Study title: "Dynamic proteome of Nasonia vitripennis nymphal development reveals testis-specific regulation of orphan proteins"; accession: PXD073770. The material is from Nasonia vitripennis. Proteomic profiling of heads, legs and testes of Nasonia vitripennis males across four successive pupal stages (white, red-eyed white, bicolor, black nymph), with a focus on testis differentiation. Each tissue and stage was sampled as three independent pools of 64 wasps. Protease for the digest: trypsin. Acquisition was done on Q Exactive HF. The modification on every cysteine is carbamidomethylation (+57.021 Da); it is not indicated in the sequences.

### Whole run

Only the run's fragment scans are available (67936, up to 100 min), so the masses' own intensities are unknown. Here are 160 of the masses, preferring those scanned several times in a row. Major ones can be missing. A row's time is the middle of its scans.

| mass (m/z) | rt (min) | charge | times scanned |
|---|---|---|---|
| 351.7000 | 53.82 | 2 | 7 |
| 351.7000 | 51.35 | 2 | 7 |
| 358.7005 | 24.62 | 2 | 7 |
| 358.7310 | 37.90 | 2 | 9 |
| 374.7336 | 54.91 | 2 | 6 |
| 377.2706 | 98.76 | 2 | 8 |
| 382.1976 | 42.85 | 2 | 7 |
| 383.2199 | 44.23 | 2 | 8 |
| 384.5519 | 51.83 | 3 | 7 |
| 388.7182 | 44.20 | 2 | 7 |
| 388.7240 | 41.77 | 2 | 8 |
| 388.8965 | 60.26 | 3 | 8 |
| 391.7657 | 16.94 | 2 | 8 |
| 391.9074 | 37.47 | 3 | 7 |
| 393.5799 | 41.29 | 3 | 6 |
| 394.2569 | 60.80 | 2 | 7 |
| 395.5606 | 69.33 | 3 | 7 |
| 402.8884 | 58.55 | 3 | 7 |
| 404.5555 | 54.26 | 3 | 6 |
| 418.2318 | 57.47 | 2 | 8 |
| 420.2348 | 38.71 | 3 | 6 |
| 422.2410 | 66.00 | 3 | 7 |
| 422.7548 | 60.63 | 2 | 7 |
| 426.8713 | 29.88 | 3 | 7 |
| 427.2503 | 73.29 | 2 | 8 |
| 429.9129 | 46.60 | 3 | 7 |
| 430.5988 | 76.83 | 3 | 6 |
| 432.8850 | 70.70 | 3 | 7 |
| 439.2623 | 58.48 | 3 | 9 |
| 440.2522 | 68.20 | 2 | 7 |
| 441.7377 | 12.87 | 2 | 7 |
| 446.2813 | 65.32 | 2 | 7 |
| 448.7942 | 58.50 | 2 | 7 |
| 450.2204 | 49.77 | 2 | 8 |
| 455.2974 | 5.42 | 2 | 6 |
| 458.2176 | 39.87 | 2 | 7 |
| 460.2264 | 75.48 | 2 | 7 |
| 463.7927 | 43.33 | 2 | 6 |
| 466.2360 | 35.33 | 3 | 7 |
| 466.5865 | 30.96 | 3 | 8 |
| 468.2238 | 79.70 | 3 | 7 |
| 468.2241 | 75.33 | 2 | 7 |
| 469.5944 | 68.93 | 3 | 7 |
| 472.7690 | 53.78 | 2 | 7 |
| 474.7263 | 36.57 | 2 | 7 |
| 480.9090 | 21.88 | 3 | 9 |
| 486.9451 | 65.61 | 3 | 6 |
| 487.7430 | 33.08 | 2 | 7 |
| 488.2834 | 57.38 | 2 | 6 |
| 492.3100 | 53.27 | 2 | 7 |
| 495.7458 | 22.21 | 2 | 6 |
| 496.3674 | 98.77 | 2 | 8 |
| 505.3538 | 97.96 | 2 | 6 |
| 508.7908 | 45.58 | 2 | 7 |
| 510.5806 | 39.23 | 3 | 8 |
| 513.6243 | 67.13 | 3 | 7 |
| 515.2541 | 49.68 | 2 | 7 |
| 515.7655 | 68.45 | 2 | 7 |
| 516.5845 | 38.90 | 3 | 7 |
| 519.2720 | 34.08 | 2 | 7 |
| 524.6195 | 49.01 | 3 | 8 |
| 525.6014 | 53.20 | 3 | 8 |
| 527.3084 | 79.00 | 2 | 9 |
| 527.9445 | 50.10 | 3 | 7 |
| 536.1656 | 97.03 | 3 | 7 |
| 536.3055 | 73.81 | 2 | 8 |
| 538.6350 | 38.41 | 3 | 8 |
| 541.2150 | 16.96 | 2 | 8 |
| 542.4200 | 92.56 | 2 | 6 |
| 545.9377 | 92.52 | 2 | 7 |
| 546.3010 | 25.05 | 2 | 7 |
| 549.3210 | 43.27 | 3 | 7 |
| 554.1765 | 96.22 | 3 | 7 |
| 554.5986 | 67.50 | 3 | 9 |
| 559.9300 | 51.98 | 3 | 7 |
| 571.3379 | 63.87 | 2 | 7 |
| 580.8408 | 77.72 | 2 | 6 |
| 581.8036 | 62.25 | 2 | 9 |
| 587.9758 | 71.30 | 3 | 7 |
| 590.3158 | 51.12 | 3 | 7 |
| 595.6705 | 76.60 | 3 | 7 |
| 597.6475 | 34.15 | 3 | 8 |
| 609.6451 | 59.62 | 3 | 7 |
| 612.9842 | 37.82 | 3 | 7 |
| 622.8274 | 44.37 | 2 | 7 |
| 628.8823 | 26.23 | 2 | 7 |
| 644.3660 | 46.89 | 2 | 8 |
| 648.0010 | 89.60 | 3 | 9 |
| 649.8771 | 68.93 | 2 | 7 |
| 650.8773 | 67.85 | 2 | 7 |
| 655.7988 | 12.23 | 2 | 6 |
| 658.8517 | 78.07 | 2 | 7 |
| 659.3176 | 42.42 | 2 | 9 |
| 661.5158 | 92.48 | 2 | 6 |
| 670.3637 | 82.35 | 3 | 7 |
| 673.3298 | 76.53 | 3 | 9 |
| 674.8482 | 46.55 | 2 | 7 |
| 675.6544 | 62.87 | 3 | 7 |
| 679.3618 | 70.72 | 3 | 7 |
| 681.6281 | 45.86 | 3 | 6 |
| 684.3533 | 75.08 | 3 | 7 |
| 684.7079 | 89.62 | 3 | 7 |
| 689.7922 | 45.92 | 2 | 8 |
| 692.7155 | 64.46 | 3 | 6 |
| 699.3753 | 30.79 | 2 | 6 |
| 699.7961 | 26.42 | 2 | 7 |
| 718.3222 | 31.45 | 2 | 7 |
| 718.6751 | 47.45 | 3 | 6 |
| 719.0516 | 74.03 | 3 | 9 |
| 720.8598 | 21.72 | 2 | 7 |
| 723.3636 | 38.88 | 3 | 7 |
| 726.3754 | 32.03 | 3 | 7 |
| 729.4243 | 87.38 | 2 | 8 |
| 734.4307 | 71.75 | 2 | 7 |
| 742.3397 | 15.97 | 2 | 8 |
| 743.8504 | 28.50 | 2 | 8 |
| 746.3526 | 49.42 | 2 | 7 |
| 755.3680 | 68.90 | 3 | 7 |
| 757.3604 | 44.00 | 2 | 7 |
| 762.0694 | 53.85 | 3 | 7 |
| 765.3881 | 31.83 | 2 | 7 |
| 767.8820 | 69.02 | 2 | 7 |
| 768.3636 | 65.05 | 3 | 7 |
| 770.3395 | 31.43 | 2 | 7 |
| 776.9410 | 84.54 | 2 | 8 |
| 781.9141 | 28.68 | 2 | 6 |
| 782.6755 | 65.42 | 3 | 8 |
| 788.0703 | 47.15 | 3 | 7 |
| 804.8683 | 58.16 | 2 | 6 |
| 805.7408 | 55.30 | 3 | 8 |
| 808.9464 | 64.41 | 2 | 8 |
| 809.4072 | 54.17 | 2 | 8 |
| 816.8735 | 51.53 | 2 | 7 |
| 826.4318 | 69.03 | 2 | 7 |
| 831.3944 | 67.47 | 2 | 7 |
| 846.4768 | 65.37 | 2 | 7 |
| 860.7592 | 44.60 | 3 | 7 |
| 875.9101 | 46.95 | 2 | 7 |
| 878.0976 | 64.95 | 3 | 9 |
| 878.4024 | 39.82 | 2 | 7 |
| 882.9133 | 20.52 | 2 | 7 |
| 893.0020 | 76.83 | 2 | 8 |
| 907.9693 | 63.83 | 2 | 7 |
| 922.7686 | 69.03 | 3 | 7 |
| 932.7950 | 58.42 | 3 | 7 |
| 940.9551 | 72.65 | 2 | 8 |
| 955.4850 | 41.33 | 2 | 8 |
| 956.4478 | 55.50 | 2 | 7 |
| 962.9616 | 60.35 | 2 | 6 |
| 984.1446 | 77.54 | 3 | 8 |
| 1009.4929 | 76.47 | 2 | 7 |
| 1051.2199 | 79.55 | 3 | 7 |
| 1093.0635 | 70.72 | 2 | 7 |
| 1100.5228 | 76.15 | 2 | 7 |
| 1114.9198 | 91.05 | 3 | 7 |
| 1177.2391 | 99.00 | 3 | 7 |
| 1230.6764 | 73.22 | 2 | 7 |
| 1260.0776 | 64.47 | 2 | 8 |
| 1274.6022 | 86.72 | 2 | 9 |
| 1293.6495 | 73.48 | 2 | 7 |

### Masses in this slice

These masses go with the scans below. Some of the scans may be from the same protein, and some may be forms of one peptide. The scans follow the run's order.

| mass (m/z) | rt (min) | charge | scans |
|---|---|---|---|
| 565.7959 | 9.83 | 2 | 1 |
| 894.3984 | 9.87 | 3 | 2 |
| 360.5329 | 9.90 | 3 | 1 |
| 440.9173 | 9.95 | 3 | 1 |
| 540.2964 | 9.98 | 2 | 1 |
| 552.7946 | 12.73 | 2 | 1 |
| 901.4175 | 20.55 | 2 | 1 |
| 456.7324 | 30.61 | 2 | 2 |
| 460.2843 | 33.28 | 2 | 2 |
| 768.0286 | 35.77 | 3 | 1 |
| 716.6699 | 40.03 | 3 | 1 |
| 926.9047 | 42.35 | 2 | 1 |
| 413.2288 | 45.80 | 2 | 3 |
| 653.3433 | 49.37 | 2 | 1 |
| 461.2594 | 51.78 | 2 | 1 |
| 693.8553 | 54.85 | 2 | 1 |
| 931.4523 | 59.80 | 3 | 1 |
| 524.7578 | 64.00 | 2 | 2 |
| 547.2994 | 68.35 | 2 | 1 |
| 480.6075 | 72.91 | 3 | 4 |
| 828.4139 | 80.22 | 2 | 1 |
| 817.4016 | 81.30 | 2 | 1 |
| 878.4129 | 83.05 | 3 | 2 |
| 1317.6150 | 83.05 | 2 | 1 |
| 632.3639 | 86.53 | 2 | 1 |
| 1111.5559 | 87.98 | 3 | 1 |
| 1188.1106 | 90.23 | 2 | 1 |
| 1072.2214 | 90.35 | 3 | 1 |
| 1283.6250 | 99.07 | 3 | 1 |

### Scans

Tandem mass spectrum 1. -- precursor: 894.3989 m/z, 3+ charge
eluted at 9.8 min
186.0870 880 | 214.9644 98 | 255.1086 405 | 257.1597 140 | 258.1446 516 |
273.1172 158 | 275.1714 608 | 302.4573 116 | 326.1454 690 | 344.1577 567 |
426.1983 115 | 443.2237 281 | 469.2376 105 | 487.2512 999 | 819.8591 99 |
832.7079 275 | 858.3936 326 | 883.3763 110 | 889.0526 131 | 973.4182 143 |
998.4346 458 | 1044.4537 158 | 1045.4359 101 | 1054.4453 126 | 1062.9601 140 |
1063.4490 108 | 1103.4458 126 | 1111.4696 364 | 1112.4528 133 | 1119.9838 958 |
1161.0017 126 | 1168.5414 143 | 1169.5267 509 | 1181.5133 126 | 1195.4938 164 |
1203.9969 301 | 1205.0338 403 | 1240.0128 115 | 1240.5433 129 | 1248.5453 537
Candidate: NASAVNESNQNKENHADNEQPDQK
Reliability: 99%
From: RRM domain-containing protein (A0A7M7Q1L4)
Annotated peaks: 275.1714 (y2), 487.2512 (y4), 858.3936 (y7), 973.4182 (y8), 1044.4537 (y9), 1181.5133 (y10), 998.4346 (y17++), 1062.9601 (y18++), 1119.9838 (y19++), 1169.5267 (y20++), 1205.0338 (y21++), 1248.5453 (y22++), 832.7079 (y22+++), 186.0870 (b2), 273.1172 (b3), 344.1577 (b4), 443.2237 (b5), 1203.9969 (b22++), 257.1597 (y2-H2O), 258.1446 (y2-NH3), 469.2376 (y4-H2O), 1054.4453 (y18-NH3++), 1161.0017 (y20-NH3++), 255.1086 (b3-H2O), 326.1454 (b4-H2O), 426.1983 (b5-NH3), 1111.4696 (b11-H2O), 1112.4528 (b11-NH3), 1240.5433 (b12-NH3), 1195.4938 (b22-NH3++)

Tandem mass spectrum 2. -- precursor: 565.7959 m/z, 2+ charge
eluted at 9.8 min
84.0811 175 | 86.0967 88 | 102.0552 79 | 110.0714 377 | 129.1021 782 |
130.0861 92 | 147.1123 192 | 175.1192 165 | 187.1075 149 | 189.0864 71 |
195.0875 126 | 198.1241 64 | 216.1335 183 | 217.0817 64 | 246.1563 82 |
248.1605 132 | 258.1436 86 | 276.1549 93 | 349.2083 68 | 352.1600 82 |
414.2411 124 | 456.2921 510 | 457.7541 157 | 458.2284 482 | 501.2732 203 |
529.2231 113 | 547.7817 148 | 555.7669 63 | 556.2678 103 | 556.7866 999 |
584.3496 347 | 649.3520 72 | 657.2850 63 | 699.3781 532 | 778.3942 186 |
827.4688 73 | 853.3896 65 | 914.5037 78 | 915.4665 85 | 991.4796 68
Candidate: ESSKDQPIAR
Reliability: 99%
From: RRM domain-containing protein (A0A7M7Q1L4)
Annotated peaks: 175.1192 (y1), 246.1563 (y2), 456.2921 (y4), 584.3496 (y5), 699.3781 (y6), 827.4688 (y7), 414.2411 (y7++), 914.5037 (y8), 457.7541 (y8++), 501.2732 (y9++), 217.0817 (b2), 529.2231 (b5-H2O), 657.2850 (b6-H2O), 102.0552 (a1), 189.0864 (a2), 556.7866 (precursor-H2O++), 198.1241 (internal SK-H2O), 216.1335 (internal SK), 84.0811 (imm. K-NH3), 86.0967 (imm. L/I)
Probable co-eluting peptide: DVHESNVTTK (2+), giving 147.1123 (y1), 248.1605 (y2), 349.2083 (y3), 352.1600 (b3), 649.3520 (y6), 778.3942 (y7)

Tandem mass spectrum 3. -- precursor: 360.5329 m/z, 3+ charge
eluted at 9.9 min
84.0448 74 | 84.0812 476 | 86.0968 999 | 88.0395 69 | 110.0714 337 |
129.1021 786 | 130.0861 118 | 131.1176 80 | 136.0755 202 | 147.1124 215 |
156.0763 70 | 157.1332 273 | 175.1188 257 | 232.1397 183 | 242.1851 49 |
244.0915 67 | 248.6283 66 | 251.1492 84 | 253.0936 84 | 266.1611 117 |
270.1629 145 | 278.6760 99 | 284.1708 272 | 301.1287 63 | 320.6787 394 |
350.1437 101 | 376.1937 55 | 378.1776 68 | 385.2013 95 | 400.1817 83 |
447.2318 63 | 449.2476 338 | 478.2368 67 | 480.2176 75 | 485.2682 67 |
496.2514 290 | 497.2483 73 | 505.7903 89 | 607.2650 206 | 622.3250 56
Candidate: IKDQVPDHK
Reliability: 99%
From: RRM domain-containing protein (A0A7M7Q1L4)
Annotated peaks: 147.1124 (y1), 284.1708 (y2), 496.2514 (y4), 248.6283 (y4++), 242.1851 (b2), 485.2682 (b4), 129.1021 (y1-H2O), 130.0861 (y1-NH3), 266.1611 (y2-H2O), 478.2368 (y4-H2O), 350.1437 (internal PDH), 84.0448 (imm. Q-NH3), 84.0812 (imm. K-NH3), 86.0968 (imm. L/I), 88.0395 (imm. D), 110.0714 (imm. H)

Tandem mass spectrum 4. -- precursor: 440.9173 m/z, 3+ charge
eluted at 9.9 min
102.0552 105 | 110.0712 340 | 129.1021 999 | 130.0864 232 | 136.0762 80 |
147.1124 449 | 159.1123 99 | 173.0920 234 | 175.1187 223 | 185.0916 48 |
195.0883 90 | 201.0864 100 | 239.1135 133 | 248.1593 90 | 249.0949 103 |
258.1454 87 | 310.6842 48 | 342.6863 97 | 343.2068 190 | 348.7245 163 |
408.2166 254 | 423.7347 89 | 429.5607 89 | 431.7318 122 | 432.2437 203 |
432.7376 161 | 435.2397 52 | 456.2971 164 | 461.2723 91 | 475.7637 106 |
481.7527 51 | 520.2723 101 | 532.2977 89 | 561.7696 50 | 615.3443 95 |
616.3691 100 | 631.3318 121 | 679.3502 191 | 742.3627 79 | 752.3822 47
Candidate: KEIKDNHIAPR
Reliability: 99%
From: RRM domain-containing protein (A0A7M7Q1L4)
Annotated peaks: 175.1187 (y1), 343.2068 (y3), 456.2971 (y4), 475.7637 (y8++), 532.2977 (y9++), 258.1454 (b2), 435.2397 (precursor-NH3+++), 102.0552 (imm. E), 110.0712 (imm. H)

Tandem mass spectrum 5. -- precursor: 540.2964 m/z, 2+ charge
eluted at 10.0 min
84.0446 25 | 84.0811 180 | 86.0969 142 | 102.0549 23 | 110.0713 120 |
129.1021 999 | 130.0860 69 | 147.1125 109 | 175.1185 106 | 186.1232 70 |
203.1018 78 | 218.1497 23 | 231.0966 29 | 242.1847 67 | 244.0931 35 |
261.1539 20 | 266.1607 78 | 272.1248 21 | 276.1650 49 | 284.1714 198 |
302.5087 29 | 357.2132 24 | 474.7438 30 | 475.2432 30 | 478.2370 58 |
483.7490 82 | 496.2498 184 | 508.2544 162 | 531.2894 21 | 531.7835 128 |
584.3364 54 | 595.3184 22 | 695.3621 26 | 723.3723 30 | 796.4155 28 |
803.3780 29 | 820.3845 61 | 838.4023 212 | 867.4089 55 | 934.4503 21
Same neutral mass as scan 3, at another charge and at about the same time. Shared peaks include that scan's b2, y1, y2 and y4.
Candidate: IKDQVPDHK
Reliability: 99%
From: RRM domain-containing protein (A0A7M7Q1L4)
Annotated peaks: 147.1125 (y1), 284.1714 (y2), 496.2498 (y4), 595.3184 (y5), 723.3723 (y6), 838.4023 (y7), 483.7490 (y8++), 242.1847 (b2), 357.2132 (b3), 584.3364 (b5), 796.4155 (b7), 129.1021 (y1-H2O), 130.0860 (y1-NH3), 266.1607 (y2-H2O), 478.2370 (y4-H2O), 820.3845 (y7-H2O), 474.7438 (y8-H2O++), 475.2432 (y8-NH3++), 531.2894 (precursor-H2O++), 531.7835 (precursor-NH3++), 244.0931 (internal DQ), 84.0446 (imm. Q-NH3), 84.0811 (imm. K-NH3), 86.0969 (imm. L/I), 110.0713 (imm. H)

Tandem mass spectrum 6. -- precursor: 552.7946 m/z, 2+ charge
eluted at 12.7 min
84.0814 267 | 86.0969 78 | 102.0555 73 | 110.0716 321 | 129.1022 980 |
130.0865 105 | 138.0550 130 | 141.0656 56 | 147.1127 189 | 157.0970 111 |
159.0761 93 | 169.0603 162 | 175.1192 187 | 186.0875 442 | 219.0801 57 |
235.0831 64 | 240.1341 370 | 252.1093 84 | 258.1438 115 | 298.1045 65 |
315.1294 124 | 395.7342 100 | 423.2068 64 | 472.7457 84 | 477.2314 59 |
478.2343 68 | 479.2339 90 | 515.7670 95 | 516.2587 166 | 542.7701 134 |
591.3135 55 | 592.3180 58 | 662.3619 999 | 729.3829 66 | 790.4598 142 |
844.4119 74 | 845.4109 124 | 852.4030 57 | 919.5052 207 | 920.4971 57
Candidate: GQEKPQYVR
Reliability: 99%
From: ClpX-type ZB domain-containing protein (100121647, A0A7M7GF59)
Annotated peaks: 175.1192 (y1), 662.3619 (y5), 790.4598 (y6), 395.7342 (y6++), 919.5052 (y7), 186.0875 (b2), 315.1294 (b3), 515.7670 (y8-NH3++), 169.0603 (b2-NH3), 298.1045 (b3-NH3), 84.0814 (imm. K-NH3), 102.0555 (imm. E)

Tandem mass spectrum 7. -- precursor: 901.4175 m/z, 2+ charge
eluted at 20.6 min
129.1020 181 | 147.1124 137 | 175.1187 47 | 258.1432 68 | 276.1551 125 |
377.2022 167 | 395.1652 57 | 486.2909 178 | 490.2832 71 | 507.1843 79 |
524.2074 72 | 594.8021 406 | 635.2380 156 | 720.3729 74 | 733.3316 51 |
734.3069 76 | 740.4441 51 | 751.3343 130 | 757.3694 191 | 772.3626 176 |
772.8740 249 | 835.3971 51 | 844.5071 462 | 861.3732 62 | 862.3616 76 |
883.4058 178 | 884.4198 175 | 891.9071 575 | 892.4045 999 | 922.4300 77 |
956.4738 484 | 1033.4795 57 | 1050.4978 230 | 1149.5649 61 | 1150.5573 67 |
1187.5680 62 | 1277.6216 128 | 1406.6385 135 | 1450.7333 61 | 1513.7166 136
Candidate: QEHEQVQSDTELTEK at M+1
Reliability: 99%
From: Vacuolar protein sorting-associated protein 11 homolog (A0A7M7LQJ7)
Annotated peaks: 147.1124 (y1), 276.1551 (y2), 377.2022 (y3), 490.2832 (y4), 720.3729 (y6), 835.3971 (y7), 922.4300 (y8), 1050.4978 (y9), 1149.5649 (y10), 1277.6216 (y11), 1406.6385 (y12), 772.3626 (y13++), 395.1652 (b3), 524.2074 (b4), 751.3343 (b6), 129.1020 (y1-H2O), 258.1432 (y2-H2O), 1033.4795 (y9-NH3), 507.1843 (b4-NH3), 635.2380 (b5-NH3), 733.3316 (b6-H2O), 734.3069 (b6-NH3), 861.3732 (b7-H2O), 862.3616 (b7-NH3), 891.9071 (precursor-H2O++), 892.4045 (precursor-NH3++)

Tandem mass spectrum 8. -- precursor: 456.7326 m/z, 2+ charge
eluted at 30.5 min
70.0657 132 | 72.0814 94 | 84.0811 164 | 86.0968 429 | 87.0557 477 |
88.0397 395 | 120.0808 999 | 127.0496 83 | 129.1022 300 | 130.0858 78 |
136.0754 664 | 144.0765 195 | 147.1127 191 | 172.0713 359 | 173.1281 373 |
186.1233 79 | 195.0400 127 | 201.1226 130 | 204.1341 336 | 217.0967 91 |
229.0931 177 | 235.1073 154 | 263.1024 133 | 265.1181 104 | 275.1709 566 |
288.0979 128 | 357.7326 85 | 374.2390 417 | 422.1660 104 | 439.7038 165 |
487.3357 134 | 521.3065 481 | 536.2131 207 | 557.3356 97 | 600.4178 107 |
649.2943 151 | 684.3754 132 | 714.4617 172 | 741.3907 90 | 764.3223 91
Candidate: NGGYFVAGK
Reliability: 99%
From: glutathione transferase (100116992, K7J2N2)
Annotated peaks: 147.1127 (y1), 204.1341 (y2), 275.1709 (y3), 374.2390 (y4), 521.3065 (y5), 684.3754 (y6), 741.3907 (y7), 172.0713 (b2), 229.0931 (b3), 129.1022 (y1-H2O), 130.0858 (y1-NH3), 186.1233 (y2-H2O), 87.0557 (a1), 144.0765 (a2), 72.0814 (imm. V), 84.0811 (imm. K-NH3), 120.0808 (imm. F), 136.0754 (imm. Y)

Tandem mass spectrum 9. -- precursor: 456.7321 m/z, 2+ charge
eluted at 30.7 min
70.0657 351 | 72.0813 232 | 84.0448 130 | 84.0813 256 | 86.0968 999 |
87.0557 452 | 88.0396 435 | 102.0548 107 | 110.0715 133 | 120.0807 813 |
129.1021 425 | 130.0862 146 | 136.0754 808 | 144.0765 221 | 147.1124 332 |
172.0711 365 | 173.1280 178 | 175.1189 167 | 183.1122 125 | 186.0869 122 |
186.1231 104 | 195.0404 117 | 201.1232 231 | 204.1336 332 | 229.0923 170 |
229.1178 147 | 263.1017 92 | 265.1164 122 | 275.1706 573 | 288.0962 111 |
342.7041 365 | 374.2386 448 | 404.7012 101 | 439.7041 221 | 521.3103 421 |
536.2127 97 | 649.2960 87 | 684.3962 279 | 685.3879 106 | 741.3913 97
Same precursor as scan 8 and at about the same time. The peaks in common include that scan's b2, b3, y1, y2, y3, y4, y5 and y7.
Candidate: NGGYFVAGK
Reliability: 99%
From: glutathione transferase (100116992, K7J2N2)
Annotated peaks: 147.1124 (y1), 204.1336 (y2), 275.1706 (y3), 374.2386 (y4), 521.3103 (y5), 741.3913 (y7), 172.0711 (b2), 229.0923 (b3), 129.1021 (y1-H2O), 130.0862 (y1-NH3), 186.1231 (y2-H2O), 87.0557 (a1), 144.0765 (a2), 72.0813 (imm. V), 84.0813 (imm. K-NH3), 120.0807 (imm. F), 136.0754 (imm. Y)

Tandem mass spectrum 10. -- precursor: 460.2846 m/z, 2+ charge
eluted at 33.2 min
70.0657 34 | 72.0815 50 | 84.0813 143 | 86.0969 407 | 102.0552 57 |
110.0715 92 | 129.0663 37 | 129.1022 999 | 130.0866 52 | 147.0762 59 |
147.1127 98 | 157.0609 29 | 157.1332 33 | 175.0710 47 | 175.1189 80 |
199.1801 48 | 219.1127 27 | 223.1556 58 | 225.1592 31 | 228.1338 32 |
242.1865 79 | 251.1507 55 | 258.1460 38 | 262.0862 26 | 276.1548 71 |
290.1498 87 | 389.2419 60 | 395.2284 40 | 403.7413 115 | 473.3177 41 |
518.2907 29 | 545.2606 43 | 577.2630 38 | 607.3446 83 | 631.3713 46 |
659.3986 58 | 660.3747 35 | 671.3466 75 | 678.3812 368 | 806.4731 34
Candidate: LKAFALEK
Reliability: 99%
From: glutathione transferase (100116992, K7J2N2)
Annotated peaks: 147.1127 (y1), 276.1548 (y2), 389.2419 (y3), 607.3446 (y5), 678.3812 (y6), 806.4731 (y7), 403.7413 (y7++), 242.1865 (b2), 129.1022 (y1-H2O), 130.0866 (y1-NH3), 258.1460 (y2-H2O), 660.3747 (y6-H2O), 395.2284 (y7-NH3++), 225.1592 (b2-NH3), 290.1498 (internal AFA), 84.0813 (imm. K-NH3), 86.0969 (imm. L/I), 102.0552 (imm. E)

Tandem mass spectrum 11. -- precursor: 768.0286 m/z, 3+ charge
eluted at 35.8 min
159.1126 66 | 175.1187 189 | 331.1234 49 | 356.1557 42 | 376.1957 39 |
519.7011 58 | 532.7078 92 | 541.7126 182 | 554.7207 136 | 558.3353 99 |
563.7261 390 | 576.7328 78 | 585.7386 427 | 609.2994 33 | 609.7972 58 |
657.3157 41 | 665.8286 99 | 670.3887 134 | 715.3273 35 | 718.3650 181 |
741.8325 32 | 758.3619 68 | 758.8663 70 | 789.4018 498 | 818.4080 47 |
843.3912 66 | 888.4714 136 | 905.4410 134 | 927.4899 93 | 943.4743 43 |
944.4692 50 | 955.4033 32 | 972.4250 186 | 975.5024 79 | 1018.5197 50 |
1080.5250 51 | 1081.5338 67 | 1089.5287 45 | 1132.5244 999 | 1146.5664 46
Candidate: LKDDQDGAEPSGNSVACGNLVR
Reliability: 99%
From: Spermatogenesis-associated protein 20-like TRX domain-containing protein (A0A7M7IRM1)
Annotated peaks: 175.1187 (y1), 558.3353 (y5), 718.3650 (y6), 789.4018 (y7), 888.4714 (y8), 975.5024 (y9), 1146.5664 (y11), 665.8286 (y13++), 715.3273 (b6), 972.4250 (b9), 657.3157 (y13-NH3++), 955.4033 (b9-NH3), 356.1557 (internal PSGN)

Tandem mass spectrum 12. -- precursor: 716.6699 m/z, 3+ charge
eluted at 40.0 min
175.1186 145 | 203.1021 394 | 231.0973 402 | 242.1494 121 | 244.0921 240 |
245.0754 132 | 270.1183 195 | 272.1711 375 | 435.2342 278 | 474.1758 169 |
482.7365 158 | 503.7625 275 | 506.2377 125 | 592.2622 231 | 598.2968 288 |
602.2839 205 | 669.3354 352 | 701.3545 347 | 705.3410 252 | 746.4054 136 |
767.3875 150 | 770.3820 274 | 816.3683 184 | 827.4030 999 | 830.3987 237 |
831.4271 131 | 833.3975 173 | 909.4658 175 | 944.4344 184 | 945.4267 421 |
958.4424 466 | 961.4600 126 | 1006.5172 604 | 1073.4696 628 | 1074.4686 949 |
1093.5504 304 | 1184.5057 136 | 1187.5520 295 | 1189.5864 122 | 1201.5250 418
Candidate: RGGETTVEDELQQAQHVHN
Reliability: 90%
From: ClpX-type ZB domain-containing protein (100121647, A0A7M7GF59)
Annotated peaks: 270.1183 (y2), 705.3410 (y6), 833.3975 (y7), 961.4600 (y8), 602.2839 (b6), 701.3545 (b7), 830.3987 (b8), 945.4267 (b9), 1074.4686 (b10), 1187.5520 (b11), 816.3683 (y7-NH3), 944.4344 (y8-NH3), 244.0921 (internal GGE)
Probable co-eluting peptide: LGHVVM(ox)GGQSASPYQQLTEK (3+), giving 746.4054 (y6), 767.3875 (b8), 909.4658 (y7), 1006.5172 (y8), 1093.5504 (y9)

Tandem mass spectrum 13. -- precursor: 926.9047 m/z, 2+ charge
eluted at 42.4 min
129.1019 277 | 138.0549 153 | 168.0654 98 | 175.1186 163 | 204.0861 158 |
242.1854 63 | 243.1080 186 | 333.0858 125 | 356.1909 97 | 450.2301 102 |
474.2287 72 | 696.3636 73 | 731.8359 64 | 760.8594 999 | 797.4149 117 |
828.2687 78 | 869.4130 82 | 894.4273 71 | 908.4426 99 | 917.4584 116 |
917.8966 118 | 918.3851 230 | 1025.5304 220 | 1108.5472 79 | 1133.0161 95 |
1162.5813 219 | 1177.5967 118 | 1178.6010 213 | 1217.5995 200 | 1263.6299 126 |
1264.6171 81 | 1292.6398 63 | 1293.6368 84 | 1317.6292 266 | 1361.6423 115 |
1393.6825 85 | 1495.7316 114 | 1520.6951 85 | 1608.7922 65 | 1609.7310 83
Candidate: CGDPCTHVETFVSSTR
Reliability: 99%
From: ClpX-type ZB domain-containing protein (100121647, A0A7M7GF59)
Annotated peaks: 175.1186 (y1), 450.2301 (y4), 696.3636 (y6), 797.4149 (y7), 1025.5304 (y9), 1162.5813 (y10), 1263.6299 (y11), 760.8594 (y13++), 333.0858 (b3), 828.2687 (b7), 908.4426 (y8-H2O), 917.8966 (precursor-H2O++), 918.3851 (precursor-NH3++)

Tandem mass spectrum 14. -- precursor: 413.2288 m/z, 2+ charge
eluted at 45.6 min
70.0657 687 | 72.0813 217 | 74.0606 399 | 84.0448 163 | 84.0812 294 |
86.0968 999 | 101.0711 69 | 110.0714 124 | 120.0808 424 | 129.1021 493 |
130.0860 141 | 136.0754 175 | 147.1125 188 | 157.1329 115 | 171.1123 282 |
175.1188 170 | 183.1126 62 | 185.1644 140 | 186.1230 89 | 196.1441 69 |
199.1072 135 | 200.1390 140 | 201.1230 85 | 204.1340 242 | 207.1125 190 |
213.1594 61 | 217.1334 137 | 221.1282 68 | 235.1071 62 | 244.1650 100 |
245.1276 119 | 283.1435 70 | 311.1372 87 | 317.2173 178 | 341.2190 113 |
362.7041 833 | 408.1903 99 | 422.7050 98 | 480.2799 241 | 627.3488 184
Candidate: TPFYLGK
Reliability: 99%
From: glutathione transferase (100116992, K7J2N2)
Annotated peaks: 147.1125 (y1), 204.1340 (y2), 317.2173 (y3), 480.2799 (y4), 627.3488 (y5), 362.7041 (y6++), 199.1072 (b2), 129.1021 (y1-H2O), 130.0860 (y1-NH3), 186.1230 (y2-H2O), 74.0606 (a1), 171.1123 (a2), 217.1334 (internal PF-CO), 245.1276 (internal PF), 283.1435 (internal FY-CO), 311.1372 (internal FY), 408.1903 (internal PFY), 70.0657 (imm. P), 84.0812 (imm. K-NH3), 86.0968 (imm. L/I), 120.0808 (imm. F), 136.0754 (imm. Y)

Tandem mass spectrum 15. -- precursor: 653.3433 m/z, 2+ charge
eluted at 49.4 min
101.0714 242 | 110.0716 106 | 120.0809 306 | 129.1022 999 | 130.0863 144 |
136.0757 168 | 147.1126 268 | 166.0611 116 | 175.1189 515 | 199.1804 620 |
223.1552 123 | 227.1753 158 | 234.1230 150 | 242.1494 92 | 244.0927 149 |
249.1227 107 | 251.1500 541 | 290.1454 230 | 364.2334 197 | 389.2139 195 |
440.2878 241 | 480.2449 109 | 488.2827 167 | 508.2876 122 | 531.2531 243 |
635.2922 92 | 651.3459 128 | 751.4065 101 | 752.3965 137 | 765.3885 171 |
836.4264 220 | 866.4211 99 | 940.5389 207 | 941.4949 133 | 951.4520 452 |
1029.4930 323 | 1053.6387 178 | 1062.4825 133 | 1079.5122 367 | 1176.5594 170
Candidate: LLQDANYVVDR
Reliability: 99%
From: ClpX-type ZB domain-containing protein (100121647, A0A7M7GF59)
Annotated peaks: 175.1189 (y1), 290.1454 (y2), 389.2139 (y3), 488.2827 (y4), 651.3459 (y5), 765.3885 (y6), 836.4264 (y7), 951.4520 (y8), 1079.5122 (y9), 227.1753 (b2), 1062.4825 (y9-NH3), 531.2531 (y9-H2O++), 199.1804 (a2), 242.1494 (internal LQ), 244.0927 (internal QD), 101.0714 (imm. Q), 136.0757 (imm. Y)

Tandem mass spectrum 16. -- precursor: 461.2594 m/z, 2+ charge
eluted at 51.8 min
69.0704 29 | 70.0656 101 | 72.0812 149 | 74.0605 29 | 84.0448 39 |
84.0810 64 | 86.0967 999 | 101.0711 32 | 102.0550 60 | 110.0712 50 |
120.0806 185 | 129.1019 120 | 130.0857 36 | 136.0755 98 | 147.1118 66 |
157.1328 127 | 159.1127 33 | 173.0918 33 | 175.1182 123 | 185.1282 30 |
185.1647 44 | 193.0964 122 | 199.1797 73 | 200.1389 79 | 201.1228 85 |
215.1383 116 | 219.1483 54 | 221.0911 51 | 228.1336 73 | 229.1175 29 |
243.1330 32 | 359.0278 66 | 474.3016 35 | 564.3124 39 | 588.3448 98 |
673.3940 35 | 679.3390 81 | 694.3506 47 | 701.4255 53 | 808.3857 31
Candidate: GYLNSVLR
Reliability: 98%
From: Vacuolar protein sorting-associated protein 11 homolog (A0A7M7LQJ7)
Annotated peaks: 175.1182 (y1), 474.3016 (y4), 588.3448 (y5), 701.4255 (y6), 221.0911 (b2), 193.0964 (a2), 200.1389 (internal LN-CO), 228.1336 (internal LN), 72.0812 (imm. V), 86.0967 (imm. L/I), 136.0755 (imm. Y)

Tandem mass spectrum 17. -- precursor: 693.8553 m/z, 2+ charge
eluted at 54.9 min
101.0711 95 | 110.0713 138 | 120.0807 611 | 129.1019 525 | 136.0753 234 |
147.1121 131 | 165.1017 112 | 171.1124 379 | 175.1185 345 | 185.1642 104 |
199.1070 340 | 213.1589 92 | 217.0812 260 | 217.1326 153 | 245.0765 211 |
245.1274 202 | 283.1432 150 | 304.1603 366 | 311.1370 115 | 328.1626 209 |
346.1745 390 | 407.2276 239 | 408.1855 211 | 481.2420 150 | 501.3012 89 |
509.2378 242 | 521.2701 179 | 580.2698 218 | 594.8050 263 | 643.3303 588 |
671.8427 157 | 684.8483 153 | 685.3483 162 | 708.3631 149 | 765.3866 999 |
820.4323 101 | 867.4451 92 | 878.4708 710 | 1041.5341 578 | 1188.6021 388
Against scan 14, this peptide measures about 561.25 Da heavier. The peaks in common include scan 14's b2. Moved by the same mass: scan 14's y1 to 708.3631 (y5 here), y2 to 765.3866 (y6 here), y3 to 878.4708 (y7 here), y4 to 1041.5341 (y8 here), y5 to 1188.6021 (y9 here).
Candidate: TPFYLGKFEER
Reliability: 99%
From: glutathione transferase (100116992, K7J2N2)
Annotated peaks: 175.1185 (y1), 304.1603 (y2), 580.2698 (y4), 708.3631 (y5), 765.3866 (y6), 878.4708 (y7), 1041.5341 (y8), 521.2701 (y8++), 1188.6021 (y9), 594.8050 (y9++), 643.3303 (y10++), 199.1070 (b2), 346.1745 (b3), 509.2378 (b4), 328.1626 (b3-H2O), 171.1124 (a2), 481.2420 (a4), 684.8483 (precursor-H2O++), 217.1326 (internal PF-CO), 245.1274 (internal PF), 283.1432 (internal FY-CO), 311.1370 (internal FY), 120.0807 (imm. F), 136.0753 (imm. Y), 685.3483 (precursor-H2O++ 13C)

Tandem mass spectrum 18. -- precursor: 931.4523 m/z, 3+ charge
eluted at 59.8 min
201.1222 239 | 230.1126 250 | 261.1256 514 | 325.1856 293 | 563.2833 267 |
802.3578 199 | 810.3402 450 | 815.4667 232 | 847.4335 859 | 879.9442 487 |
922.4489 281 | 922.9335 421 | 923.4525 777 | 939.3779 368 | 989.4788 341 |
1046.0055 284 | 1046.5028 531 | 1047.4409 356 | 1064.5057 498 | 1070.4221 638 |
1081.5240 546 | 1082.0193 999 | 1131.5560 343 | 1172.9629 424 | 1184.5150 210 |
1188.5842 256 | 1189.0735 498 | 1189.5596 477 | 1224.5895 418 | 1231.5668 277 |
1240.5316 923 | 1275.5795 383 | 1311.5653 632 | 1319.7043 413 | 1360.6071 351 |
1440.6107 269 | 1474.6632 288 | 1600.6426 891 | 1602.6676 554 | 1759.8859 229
Candidate: AASLADVAN(deam)MSPSTEDDNKEKDVLLR at M+2
Reliability: 80%
Not ruled out: AASLADVANMSPSTEDDN(deam)KEKDVLLR at M+2 (confidence 10%)
From: ClpX-type ZB domain-containing protein (100121647, A0A7M7GF59)
Annotated peaks for the leading candidate: 879.9442 (y15++), 923.4525 (y16++), 1046.5028 (y18++), 1082.0193 (y19++), 1131.5560 (y20++), 1189.0735 (y21++), 1224.5895 (y22++), 230.1126 (b3), 325.1856 (b4-H2O)

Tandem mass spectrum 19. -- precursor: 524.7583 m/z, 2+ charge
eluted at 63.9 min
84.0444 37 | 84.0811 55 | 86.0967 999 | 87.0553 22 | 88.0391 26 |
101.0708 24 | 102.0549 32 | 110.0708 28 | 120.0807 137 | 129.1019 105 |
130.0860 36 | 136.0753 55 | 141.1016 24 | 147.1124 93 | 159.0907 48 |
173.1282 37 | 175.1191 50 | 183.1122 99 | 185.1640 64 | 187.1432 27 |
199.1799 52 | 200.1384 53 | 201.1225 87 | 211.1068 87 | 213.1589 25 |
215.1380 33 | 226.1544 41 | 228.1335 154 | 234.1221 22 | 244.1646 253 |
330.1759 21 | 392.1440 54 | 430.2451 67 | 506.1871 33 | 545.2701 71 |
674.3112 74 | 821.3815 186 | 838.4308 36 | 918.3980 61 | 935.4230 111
Candidate: INFEDWPK
Reliability: 99%
From: glutathione transferase (100116992, K7J2N2)
Annotated peaks: 147.1124 (y1), 244.1646 (y2), 430.2451 (y3), 545.2701 (y4), 674.3112 (y5), 821.3815 (y6), 935.4230 (y7), 228.1335 (b2), 129.1019 (y1-H2O), 130.0860 (y1-NH3), 226.1544 (y2-H2O), 918.3980 (y7-NH3), 211.1068 (b2-NH3), 200.1384 (a2), 392.1440 (internal FED), 506.1871 (internal NFED), 84.0444 (imm. E-H2O), 84.0811 (imm. K-NH3), 86.0967 (imm. L/I), 87.0553 (imm. N), 88.0391 (imm. D), 102.0549 (imm. E), 120.0807 (imm. F), 159.0907 (imm. W)

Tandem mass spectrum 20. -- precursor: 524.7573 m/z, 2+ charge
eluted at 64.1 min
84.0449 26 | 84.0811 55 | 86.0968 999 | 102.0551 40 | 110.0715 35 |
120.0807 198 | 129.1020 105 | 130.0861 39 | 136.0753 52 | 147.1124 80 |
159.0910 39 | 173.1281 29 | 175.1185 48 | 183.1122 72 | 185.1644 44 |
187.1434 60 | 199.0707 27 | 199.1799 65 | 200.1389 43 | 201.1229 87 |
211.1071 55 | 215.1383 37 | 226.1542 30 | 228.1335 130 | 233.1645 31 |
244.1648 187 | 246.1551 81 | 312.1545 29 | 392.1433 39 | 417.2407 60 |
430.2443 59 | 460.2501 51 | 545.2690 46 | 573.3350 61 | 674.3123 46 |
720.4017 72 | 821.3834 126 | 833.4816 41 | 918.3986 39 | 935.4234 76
The same precursor as scan 19 and at about the same time. Recurring here: that scan's b2, y1, y2, y3, y4, y5, y6 and y7.
Candidate: INFEDWPK
Reliability: 99%
From: glutathione transferase (100116992, K7J2N2)
Annotated peaks: 147.1124 (y1), 244.1648 (y2), 430.2443 (y3), 545.2690 (y4), 674.3123 (y5), 821.3834 (y6), 935.4234 (y7), 228.1335 (b2), 129.1020 (y1-H2O), 130.0861 (y1-NH3), 226.1542 (y2-H2O), 918.3986 (y7-NH3), 211.1071 (b2-NH3), 200.1389 (a2), 392.1433 (internal FED), 84.0449 (imm. E-H2O), 84.0811 (imm. K-NH3), 86.0968 (imm. L/I), 102.0551 (imm. E), 120.0807 (imm. F), 159.0910 (imm. W)

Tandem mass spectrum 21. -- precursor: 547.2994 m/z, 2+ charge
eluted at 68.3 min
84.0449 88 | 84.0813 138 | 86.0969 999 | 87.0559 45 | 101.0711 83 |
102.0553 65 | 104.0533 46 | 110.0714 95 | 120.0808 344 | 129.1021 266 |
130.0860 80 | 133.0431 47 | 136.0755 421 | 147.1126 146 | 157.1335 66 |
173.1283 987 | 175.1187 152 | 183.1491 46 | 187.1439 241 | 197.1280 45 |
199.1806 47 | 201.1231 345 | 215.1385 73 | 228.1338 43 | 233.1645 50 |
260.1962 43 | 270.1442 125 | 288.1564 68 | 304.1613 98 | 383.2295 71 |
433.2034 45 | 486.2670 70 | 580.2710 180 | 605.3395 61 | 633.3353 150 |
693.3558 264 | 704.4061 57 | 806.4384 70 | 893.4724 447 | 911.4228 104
Candidate: SISILFEER
Reliability: 99%
From: Spermatogenesis-associated protein 20-like TRX domain-containing protein (A0A7M7IRM1)
Annotated peaks: 175.1187 (y1), 304.1613 (y2), 433.2034 (y3), 580.2710 (y4), 693.3558 (y5), 806.4384 (y6), 893.4724 (y7), 201.1231 (b2), 288.1564 (b3), 270.1442 (b3-H2O), 383.2295 (b4-H2O), 173.1283 (a2), 84.0449 (imm. E-H2O), 86.0969 (imm. L/I), 102.0553 (imm. E), 120.0808 (imm. F)

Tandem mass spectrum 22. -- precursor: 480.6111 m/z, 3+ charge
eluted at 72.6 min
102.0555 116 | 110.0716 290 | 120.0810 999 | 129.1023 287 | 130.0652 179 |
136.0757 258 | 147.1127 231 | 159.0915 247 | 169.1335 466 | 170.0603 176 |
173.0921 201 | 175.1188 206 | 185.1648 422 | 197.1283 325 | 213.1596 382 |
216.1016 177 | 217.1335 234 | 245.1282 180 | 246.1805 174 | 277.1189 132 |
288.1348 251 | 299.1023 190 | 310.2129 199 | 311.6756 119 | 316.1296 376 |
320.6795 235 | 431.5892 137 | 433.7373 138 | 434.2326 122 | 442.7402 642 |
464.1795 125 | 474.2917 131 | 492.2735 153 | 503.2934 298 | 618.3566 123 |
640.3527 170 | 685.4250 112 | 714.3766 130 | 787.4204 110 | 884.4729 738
Candidate: FPVLVPFHTLNR
Reliability: 99%
From: ClpX-type ZB domain-containing protein (100121647, A0A7M7GF59)
Annotated peaks: 175.1188 (y1), 503.2934 (y4), 640.3527 (y5), 320.6795 (y5++), 787.4204 (y6), 884.4729 (y7), 442.7402 (y7++), 492.2735 (y8++), 431.5892 (y11+++), 245.1282 (b2), 311.6756 (y5-H2O++), 433.7373 (y7-H2O++), 217.1335 (a2), 169.1335 (internal PV-CO), 185.1648 (internal VL-CO), 197.1283 (internal PV), 213.1596 (internal VL), 310.2129 (internal PVL), 110.0716 (imm. H), 120.0810 (imm. F)

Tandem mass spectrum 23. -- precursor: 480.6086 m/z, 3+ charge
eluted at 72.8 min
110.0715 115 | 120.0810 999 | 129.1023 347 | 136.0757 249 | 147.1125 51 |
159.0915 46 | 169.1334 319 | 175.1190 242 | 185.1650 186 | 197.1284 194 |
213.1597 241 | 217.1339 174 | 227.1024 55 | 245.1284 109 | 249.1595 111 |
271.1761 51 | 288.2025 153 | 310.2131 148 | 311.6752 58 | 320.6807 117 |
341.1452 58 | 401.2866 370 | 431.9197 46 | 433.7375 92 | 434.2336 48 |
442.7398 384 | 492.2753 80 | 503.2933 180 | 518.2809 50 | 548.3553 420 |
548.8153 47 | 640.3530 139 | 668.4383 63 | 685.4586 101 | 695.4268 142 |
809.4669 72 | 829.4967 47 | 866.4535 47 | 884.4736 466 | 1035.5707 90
Same precursor as scan 22 and at about the same time. Recurring here: that scan's b2, y1, y4, y5, y5++, y7, y7++ and y8++.
Candidate: FPVLVPFHTLNR
Reliability: 98%
From: ClpX-type ZB domain-containing protein (100121647, A0A7M7GF59)
Annotated peaks: 175.1190 (y1), 503.2933 (y4), 640.3530 (y5), 320.6807 (y5++), 884.4736 (y7), 442.7398 (y7++), 492.2753 (y8++), 548.8153 (y9++), 245.1284 (b2), 311.6752 (y5-H2O++), 433.7375 (y7-H2O++), 217.1339 (a2), 169.1334 (internal PV-CO), 185.1650 (internal VL-CO), 197.1284 (internal PV), 213.1597 (internal VL), 310.2131 (internal PVL), 110.0715 (imm. H), 120.0810 (imm. F)
Probable co-eluting peptide: IKYPENFFLLR (3+), giving 288.2025 (y2), 401.2866 (y3), 548.3553 (y4), 695.4268 (y5), 809.4669 (y6)

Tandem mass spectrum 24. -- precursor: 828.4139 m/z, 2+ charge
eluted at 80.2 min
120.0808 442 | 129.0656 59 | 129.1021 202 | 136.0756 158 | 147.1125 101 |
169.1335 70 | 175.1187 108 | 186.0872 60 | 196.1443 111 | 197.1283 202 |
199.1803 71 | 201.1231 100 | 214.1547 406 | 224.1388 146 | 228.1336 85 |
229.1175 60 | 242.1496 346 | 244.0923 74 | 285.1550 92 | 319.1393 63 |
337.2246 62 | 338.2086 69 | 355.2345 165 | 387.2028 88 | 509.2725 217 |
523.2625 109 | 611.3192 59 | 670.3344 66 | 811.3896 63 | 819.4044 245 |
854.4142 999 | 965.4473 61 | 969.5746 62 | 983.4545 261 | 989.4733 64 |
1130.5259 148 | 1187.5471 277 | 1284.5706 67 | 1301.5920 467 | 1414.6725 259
Candidate: QLINGFEPSFGGFSR
Reliability: 99%
From: Spermatogenesis-associated protein 20-like TRX domain-containing protein (A0A7M7IRM1)
Annotated peaks: 175.1187 (y1), 523.2625 (y5), 670.3344 (y6), 854.4142 (y8), 983.4545 (y9), 1130.5259 (y10), 1187.5471 (y11), 1301.5920 (y12), 1414.6725 (y13), 242.1496 (b2), 355.2345 (b3), 965.4473 (y9-H2O), 1284.5706 (y12-NH3), 224.1388 (b2-H2O), 337.2246 (b3-H2O), 338.2086 (b3-NH3), 509.2725 (b5-NH3), 214.1547 (a2), 819.4044 (precursor-H2O++), 228.1336 (internal IN), 285.1550 (internal ING), 319.1393 (internal NGF), 120.0808 (imm. F)

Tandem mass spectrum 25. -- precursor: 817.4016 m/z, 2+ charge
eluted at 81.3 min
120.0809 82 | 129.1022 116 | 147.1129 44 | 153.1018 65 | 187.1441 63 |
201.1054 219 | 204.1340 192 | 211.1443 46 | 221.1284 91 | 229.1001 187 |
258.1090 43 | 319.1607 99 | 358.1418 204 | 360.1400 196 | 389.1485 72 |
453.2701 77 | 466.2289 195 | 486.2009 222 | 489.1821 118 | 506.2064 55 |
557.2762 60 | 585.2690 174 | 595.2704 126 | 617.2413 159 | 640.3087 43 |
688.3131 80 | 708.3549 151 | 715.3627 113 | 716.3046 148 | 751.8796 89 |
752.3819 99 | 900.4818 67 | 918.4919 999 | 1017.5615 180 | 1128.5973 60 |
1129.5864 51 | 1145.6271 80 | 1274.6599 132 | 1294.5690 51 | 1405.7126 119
Candidate: MPMEQVPILEFDGK
Reliability: 99%
From: glutathione transferase (100116992, K7J2N2)
Annotated peaks: 147.1129 (y1), 204.1340 (y2), 319.1607 (y3), 466.2289 (y4), 595.2704 (y5), 708.3549 (y6), 918.4919 (y8), 1017.5615 (y9), 1145.6271 (y10), 1274.6599 (y11), 1405.7126 (y12), 751.8796 (y13++), 229.1001 (b2), 360.1400 (b3), 489.1821 (b4), 617.2413 (b5), 716.3046 (b6), 129.1022 (y1-H2O), 900.4818 (y8-H2O), 1128.5973 (y10-NH3), 201.1054 (a2), 688.3131 (a6), 211.1443 (internal PI), 258.1090 (internal EQ), 358.1418 (internal PME), 389.1485 (internal MEQ), 453.2701 (internal PILE), 486.2009 (internal PMEQ), 585.2690 (internal PMEQV), 715.3627 (internal PILEFD), 120.0809 (imm. F), 752.3819 (y13++ 13C)

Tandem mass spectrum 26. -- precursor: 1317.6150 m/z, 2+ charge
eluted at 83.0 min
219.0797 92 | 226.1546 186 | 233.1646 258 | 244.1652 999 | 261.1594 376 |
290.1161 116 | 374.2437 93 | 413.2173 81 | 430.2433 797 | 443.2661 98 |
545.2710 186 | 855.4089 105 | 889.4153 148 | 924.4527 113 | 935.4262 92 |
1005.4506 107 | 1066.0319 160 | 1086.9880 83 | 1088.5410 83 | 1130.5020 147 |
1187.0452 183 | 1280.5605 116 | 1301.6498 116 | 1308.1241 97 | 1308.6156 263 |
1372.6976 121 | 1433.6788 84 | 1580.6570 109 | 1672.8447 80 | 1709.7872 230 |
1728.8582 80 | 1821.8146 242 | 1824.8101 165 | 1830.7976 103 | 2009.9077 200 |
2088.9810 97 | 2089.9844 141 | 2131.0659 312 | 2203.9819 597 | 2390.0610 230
Candidate: FLLSYGGADFEDNRINFEDWPK at M+1
Reliability: 99%
From: glutathione transferase (100116992, K7J2N2)
Annotated peaks: 244.1652 (y2), 430.2433 (y3), 545.2710 (y4), 935.4262 (y7), 1433.6788 (y11), 1709.7872 (y13), 855.4089 (y13++), 1824.8101 (y14), 2009.9077 (y17), 1005.4506 (y17++), 1086.9880 (y18++), 1130.5020 (y19++), 1187.0452 (y20++), 261.1594 (b2), 374.2437 (b3), 924.4527 (b9), 2088.9810 (b18), 2203.9819 (b19), 2390.0610 (b20), 226.1546 (y2-H2O), 413.2173 (y3-NH3), 443.2661 (b4-H2O), 233.1646 (a2), 1308.1241 (precursor-H2O++), 1308.6156 (precursor-NH3++), 2089.9844 (b18 13C)

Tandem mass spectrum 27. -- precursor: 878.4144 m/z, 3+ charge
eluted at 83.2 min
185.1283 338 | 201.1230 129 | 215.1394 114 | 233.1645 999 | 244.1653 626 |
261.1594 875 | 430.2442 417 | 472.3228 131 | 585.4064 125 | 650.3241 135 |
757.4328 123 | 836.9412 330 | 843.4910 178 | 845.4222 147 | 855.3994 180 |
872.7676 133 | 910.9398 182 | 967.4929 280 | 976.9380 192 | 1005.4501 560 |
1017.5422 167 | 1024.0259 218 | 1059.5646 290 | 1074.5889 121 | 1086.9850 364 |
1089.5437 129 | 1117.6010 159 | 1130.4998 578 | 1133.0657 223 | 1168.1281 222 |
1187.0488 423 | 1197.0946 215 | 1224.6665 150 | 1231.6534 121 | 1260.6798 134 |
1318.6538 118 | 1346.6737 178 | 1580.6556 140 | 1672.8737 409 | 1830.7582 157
Candidate: FLLSYGGADFEDNRINFEDWPK
Reliability: 90%
From: glutathione transferase (100116992, K7J2N2)
Annotated peaks: 244.1653 (y2), 430.2442 (y3), 1318.6538 (y10), 855.3994 (y13++), 976.9380 (y16++), 1005.4501 (y17++), 1086.9850 (y18++), 1130.4998 (y19++), 1187.0488 (y20++), 261.1594 (b2), 233.1645 (a2), 201.1230 (internal LS)

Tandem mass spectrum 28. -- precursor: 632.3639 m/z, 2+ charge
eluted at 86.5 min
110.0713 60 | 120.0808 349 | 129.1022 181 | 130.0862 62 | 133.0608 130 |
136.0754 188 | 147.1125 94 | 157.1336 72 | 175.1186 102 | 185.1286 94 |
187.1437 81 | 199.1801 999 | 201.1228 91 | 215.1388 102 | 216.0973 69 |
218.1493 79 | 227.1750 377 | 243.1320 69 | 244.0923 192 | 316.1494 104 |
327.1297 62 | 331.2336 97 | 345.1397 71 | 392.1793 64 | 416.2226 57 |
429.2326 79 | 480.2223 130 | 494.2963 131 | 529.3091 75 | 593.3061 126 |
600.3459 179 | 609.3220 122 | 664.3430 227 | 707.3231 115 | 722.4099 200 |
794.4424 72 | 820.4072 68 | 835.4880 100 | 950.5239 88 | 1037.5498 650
Candidate: LLSDILDYIAK
Reliability: 99%
From: Vacuolar protein sorting-associated protein 11 homolog (A0A7M7LQJ7)
Annotated peaks: 147.1125 (y1), 218.1493 (y2), 331.2336 (y3), 494.2963 (y4), 609.3220 (y5), 722.4099 (y6), 835.4880 (y7), 950.5239 (y8), 1037.5498 (y9), 227.1750 (b2), 429.2326 (b4), 129.1022 (y1-H2O), 130.0862 (y1-NH3), 201.1228 (y2-NH3), 199.1801 (a2), 157.1336 (internal IA-CO), 185.1286 (internal IA), 316.1494 (internal LSD), 392.1793 (internal LDY), 136.0754 (imm. Y)
Probable co-eluting peptide: DQTIELVTNTLALAM(ox)SR (3+), giving 175.1186 (y1), 244.0923 (b2), 345.1397 (b3), 480.2223 (y4), 593.3061 (y5), 664.3430 (y6)

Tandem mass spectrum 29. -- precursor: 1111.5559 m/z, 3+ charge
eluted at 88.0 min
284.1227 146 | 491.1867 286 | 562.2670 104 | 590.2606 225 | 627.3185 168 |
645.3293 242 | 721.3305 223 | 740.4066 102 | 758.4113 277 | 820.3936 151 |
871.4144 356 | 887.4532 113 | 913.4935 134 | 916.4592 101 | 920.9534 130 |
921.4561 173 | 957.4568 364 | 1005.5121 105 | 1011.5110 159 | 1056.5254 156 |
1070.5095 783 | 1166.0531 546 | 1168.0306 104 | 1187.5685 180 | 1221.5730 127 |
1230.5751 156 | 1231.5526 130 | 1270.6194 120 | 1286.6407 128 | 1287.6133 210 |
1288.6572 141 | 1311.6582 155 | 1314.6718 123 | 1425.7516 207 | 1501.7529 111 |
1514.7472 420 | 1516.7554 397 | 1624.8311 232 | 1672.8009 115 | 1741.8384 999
Candidate: AIMESLLLEPMFDVPGSDVVMVHVTEGCVR at M+2
Reliability: 90%
From: ClpX-type ZB domain-containing protein (100121647, A0A7M7GF59)
Annotated peaks: 721.3305 (y6), 820.3936 (y7), 957.4568 (y8), 1056.5254 (y9), 1187.5685 (y10), 1286.6407 (y11), 1741.8384 (y16), 871.4144 (y16++), 920.9534 (y17++), 1166.0531 (y21++), 1230.5751 (y22++), 645.3293 (b6), 758.4113 (b7), 1221.5730 (y22-H2O++), 627.3185 (b6-H2O), 740.4066 (b7-H2O), 590.2606 (internal PMFDV), 921.4561 (y17++ 13C)

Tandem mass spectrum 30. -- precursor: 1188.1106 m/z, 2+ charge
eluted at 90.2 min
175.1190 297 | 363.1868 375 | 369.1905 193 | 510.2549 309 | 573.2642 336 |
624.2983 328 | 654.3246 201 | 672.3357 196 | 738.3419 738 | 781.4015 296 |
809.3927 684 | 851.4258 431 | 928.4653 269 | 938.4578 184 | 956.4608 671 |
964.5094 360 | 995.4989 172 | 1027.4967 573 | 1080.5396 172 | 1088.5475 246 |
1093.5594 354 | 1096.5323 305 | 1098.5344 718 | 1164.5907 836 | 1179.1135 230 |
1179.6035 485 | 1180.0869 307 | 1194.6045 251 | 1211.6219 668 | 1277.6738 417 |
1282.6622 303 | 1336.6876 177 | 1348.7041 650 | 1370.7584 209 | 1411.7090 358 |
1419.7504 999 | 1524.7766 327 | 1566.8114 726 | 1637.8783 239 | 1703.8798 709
Candidate: LSWADVHFAAIAELINNFSEK
Reliability: 99%
From: glutathione transferase (100116992, K7J2N2)
Annotated peaks: 363.1868 (y3), 510.2549 (y4), 624.2983 (y5), 738.3419 (y6), 851.4258 (y7), 964.5094 (y8), 1093.5594 (y9), 1164.5907 (y10), 1277.6738 (y11), 1348.7041 (y12), 1419.7504 (y13), 1566.8114 (y14), 1703.8798 (y15), 573.2642 (b5), 672.3357 (b6), 809.3927 (b7), 956.4608 (b8), 1027.4967 (b9), 1098.5344 (b10), 1211.6219 (b11), 1282.6622 (b12), 1411.7090 (b13), 1524.7766 (b14), 1637.8783 (b15), 369.1905 (b3-H2O), 654.3246 (b6-H2O), 938.4578 (b8-H2O), 781.4015 (a7), 928.4653 (a8), 1179.1135 (precursor-H2O++), 1179.6035 (precursor-NH3++)

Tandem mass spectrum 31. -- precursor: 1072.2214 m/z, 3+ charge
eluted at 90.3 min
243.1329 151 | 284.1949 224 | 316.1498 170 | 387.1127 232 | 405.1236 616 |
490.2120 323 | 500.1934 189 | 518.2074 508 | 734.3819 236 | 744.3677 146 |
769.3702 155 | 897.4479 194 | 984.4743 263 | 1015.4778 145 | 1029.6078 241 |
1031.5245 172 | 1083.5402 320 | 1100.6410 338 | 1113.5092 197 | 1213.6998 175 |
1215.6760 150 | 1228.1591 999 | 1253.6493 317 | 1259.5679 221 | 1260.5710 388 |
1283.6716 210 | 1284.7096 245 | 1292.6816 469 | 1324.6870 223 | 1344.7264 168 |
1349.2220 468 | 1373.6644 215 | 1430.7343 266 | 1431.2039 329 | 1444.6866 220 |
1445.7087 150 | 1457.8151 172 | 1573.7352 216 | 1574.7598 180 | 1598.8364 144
Candidate: SDSDIIEPELELSESIIEKDDILEIIEK
Reliability: 90%
From: RRM domain-containing protein (A0A7M7Q1L4)
Annotated peaks: 1215.6760 (y10), 1344.7264 (y11), 1457.8151 (y12), 1228.1591 (y21++), 1292.6816 (y22++), 1349.2220 (y23++), 405.1236 (b4), 518.2074 (b5), 1283.6716 (y22-H2O++), 387.1127 (b4-H2O), 500.1934 (b5-H2O), 490.2120 (a5), 243.1329 (internal IE), 316.1498 (internal SDI)

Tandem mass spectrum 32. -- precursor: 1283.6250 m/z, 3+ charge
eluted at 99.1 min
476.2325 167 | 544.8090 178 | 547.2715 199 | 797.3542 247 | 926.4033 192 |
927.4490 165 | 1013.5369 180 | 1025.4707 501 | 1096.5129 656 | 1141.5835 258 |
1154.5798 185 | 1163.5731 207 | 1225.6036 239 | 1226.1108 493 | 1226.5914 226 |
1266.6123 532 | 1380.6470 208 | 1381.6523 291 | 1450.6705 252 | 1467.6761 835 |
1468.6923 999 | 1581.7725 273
Candidate: not identified

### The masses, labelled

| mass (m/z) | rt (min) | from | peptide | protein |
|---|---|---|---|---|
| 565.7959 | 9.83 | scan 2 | ESSKDQPIAR | RRM domain-containing protein (A0A7M7Q1L4) |
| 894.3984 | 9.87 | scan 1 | NASAVNESNQNKENHADNEQPDQK | RRM domain-containing protein (A0A7M7Q1L4) |
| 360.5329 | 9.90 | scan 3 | IKDQVPDHK | RRM domain-containing protein (A0A7M7Q1L4) |
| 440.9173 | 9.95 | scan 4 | KEIKDNHIAPR | RRM domain-containing protein (A0A7M7Q1L4) |
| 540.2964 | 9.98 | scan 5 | IKDQVPDHK | RRM domain-containing protein (A0A7M7Q1L4) |
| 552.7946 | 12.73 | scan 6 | GQEKPQYVR | ClpX-type ZB domain-containing protein (A0A7M7GF59) |
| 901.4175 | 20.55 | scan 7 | QEHEQVQSDTELTEK at M+1 | Vacuolar protein sorting-associated protein 11 homolog (A0A7M7LQJ7) |
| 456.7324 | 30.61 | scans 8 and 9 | NGGYFVAGK | glutathione transferase (K7J2N2) |
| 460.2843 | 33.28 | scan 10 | LKAFALEK | glutathione transferase (K7J2N2) |
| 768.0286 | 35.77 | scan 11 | LKDDQDGAEPSGNSVACGNLVR | Spermatogenesis-associated protein 20-like TRX domain-containing protein (A0A7M7IRM1) |
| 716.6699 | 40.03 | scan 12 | RGGETTVEDELQQAQHVHN | ClpX-type ZB domain-containing protein (A0A7M7GF59) |
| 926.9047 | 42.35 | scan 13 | CGDPCTHVETFVSSTR | ClpX-type ZB domain-containing protein (A0A7M7GF59) |
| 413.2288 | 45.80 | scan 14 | TPFYLGK | glutathione transferase (K7J2N2) |
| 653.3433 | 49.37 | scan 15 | LLQDANYVVDR | ClpX-type ZB domain-containing protein (A0A7M7GF59) |
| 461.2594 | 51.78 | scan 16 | GYLNSVLR | Vacuolar protein sorting-associated protein 11 homolog (A0A7M7LQJ7) |
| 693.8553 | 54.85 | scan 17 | TPFYLGKFEER | glutathione transferase (K7J2N2) |
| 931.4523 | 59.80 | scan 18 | AASLADVAN(deam)MSPSTEDDNKEKDVLLR at M+2 (uncertain) | ClpX-type ZB domain-containing protein (A0A7M7GF59) |
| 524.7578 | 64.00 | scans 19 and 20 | INFEDWPK | glutathione transferase (K7J2N2) |
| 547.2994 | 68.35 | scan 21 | SISILFEER | Spermatogenesis-associated protein 20-like TRX domain-containing protein (A0A7M7IRM1) |
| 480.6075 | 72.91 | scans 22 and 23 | FPVLVPFHTLNR | ClpX-type ZB domain-containing protein (A0A7M7GF59) |
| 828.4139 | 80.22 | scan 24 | QLINGFEPSFGGFSR | Spermatogenesis-associated protein 20-like TRX domain-containing protein (A0A7M7IRM1) |
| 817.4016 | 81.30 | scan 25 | MPMEQVPILEFDGK | glutathione transferase (K7J2N2) |
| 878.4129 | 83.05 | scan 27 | FLLSYGGADFEDNRINFEDWPK | glutathione transferase (K7J2N2) |
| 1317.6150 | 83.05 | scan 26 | FLLSYGGADFEDNRINFEDWPK at M+1 | glutathione transferase (K7J2N2) |
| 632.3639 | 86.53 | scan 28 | LLSDILDYIAK | Vacuolar protein sorting-associated protein 11 homolog (A0A7M7LQJ7) |
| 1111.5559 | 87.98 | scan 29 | AIMESLLLEPMFDVPGSDVVMVHVTEGCVR at M+2 | ClpX-type ZB domain-containing protein (A0A7M7GF59) |
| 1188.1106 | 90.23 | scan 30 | LSWADVHFAAIAELINNFSEK | glutathione transferase (K7J2N2) |
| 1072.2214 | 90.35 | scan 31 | SDSDIIEPELELSESIIEKDDILEIIEK | RRM domain-containing protein (A0A7M7Q1L4) |
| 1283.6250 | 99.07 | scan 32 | no label | - |

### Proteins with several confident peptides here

- Scans 1, 2, 3, 4, 5 and 31: 5 peptides of RRM domain-containing protein (A0A7M7Q1L4). These scans cover residues 481-508, 547-570, 627-635, 650-660 and 769-778 of its 931 residues.
- Scans 6, 12, 13, 15, 18, 22, 23 and 29: 7 peptides of ClpX-type ZB domain-containing protein (100121647, A0A7M7GF59). These scans cover residues 82-97, 312-322, 428-453, 473-484 and 539-596 of its 596 residues.
- Scans 7, 16 and 28: 3 peptides of Vacuolar protein sorting-associated protein 11 homolog (A0A7M7LQJ7). These scans cover residues 728-738 and 764-786 of its 1077 residues.
- Scans 8, 9, 10, 14, 17, 19, 20, 25, 26, 27 and 30: 8 peptides of glutathione transferase (100116992, K7J2N2). These scans cover residues 20-41, 46-59, 117-135 and 139-168 of its 202 residues.
- Scans 11, 21 and 24: 3 peptides of Spermatogenesis-associated protein 20-like TRX domain-containing protein (A0A7M7IRM1). These scans cover residues 255-269, 489-497 and 638-659 of its 798 residues.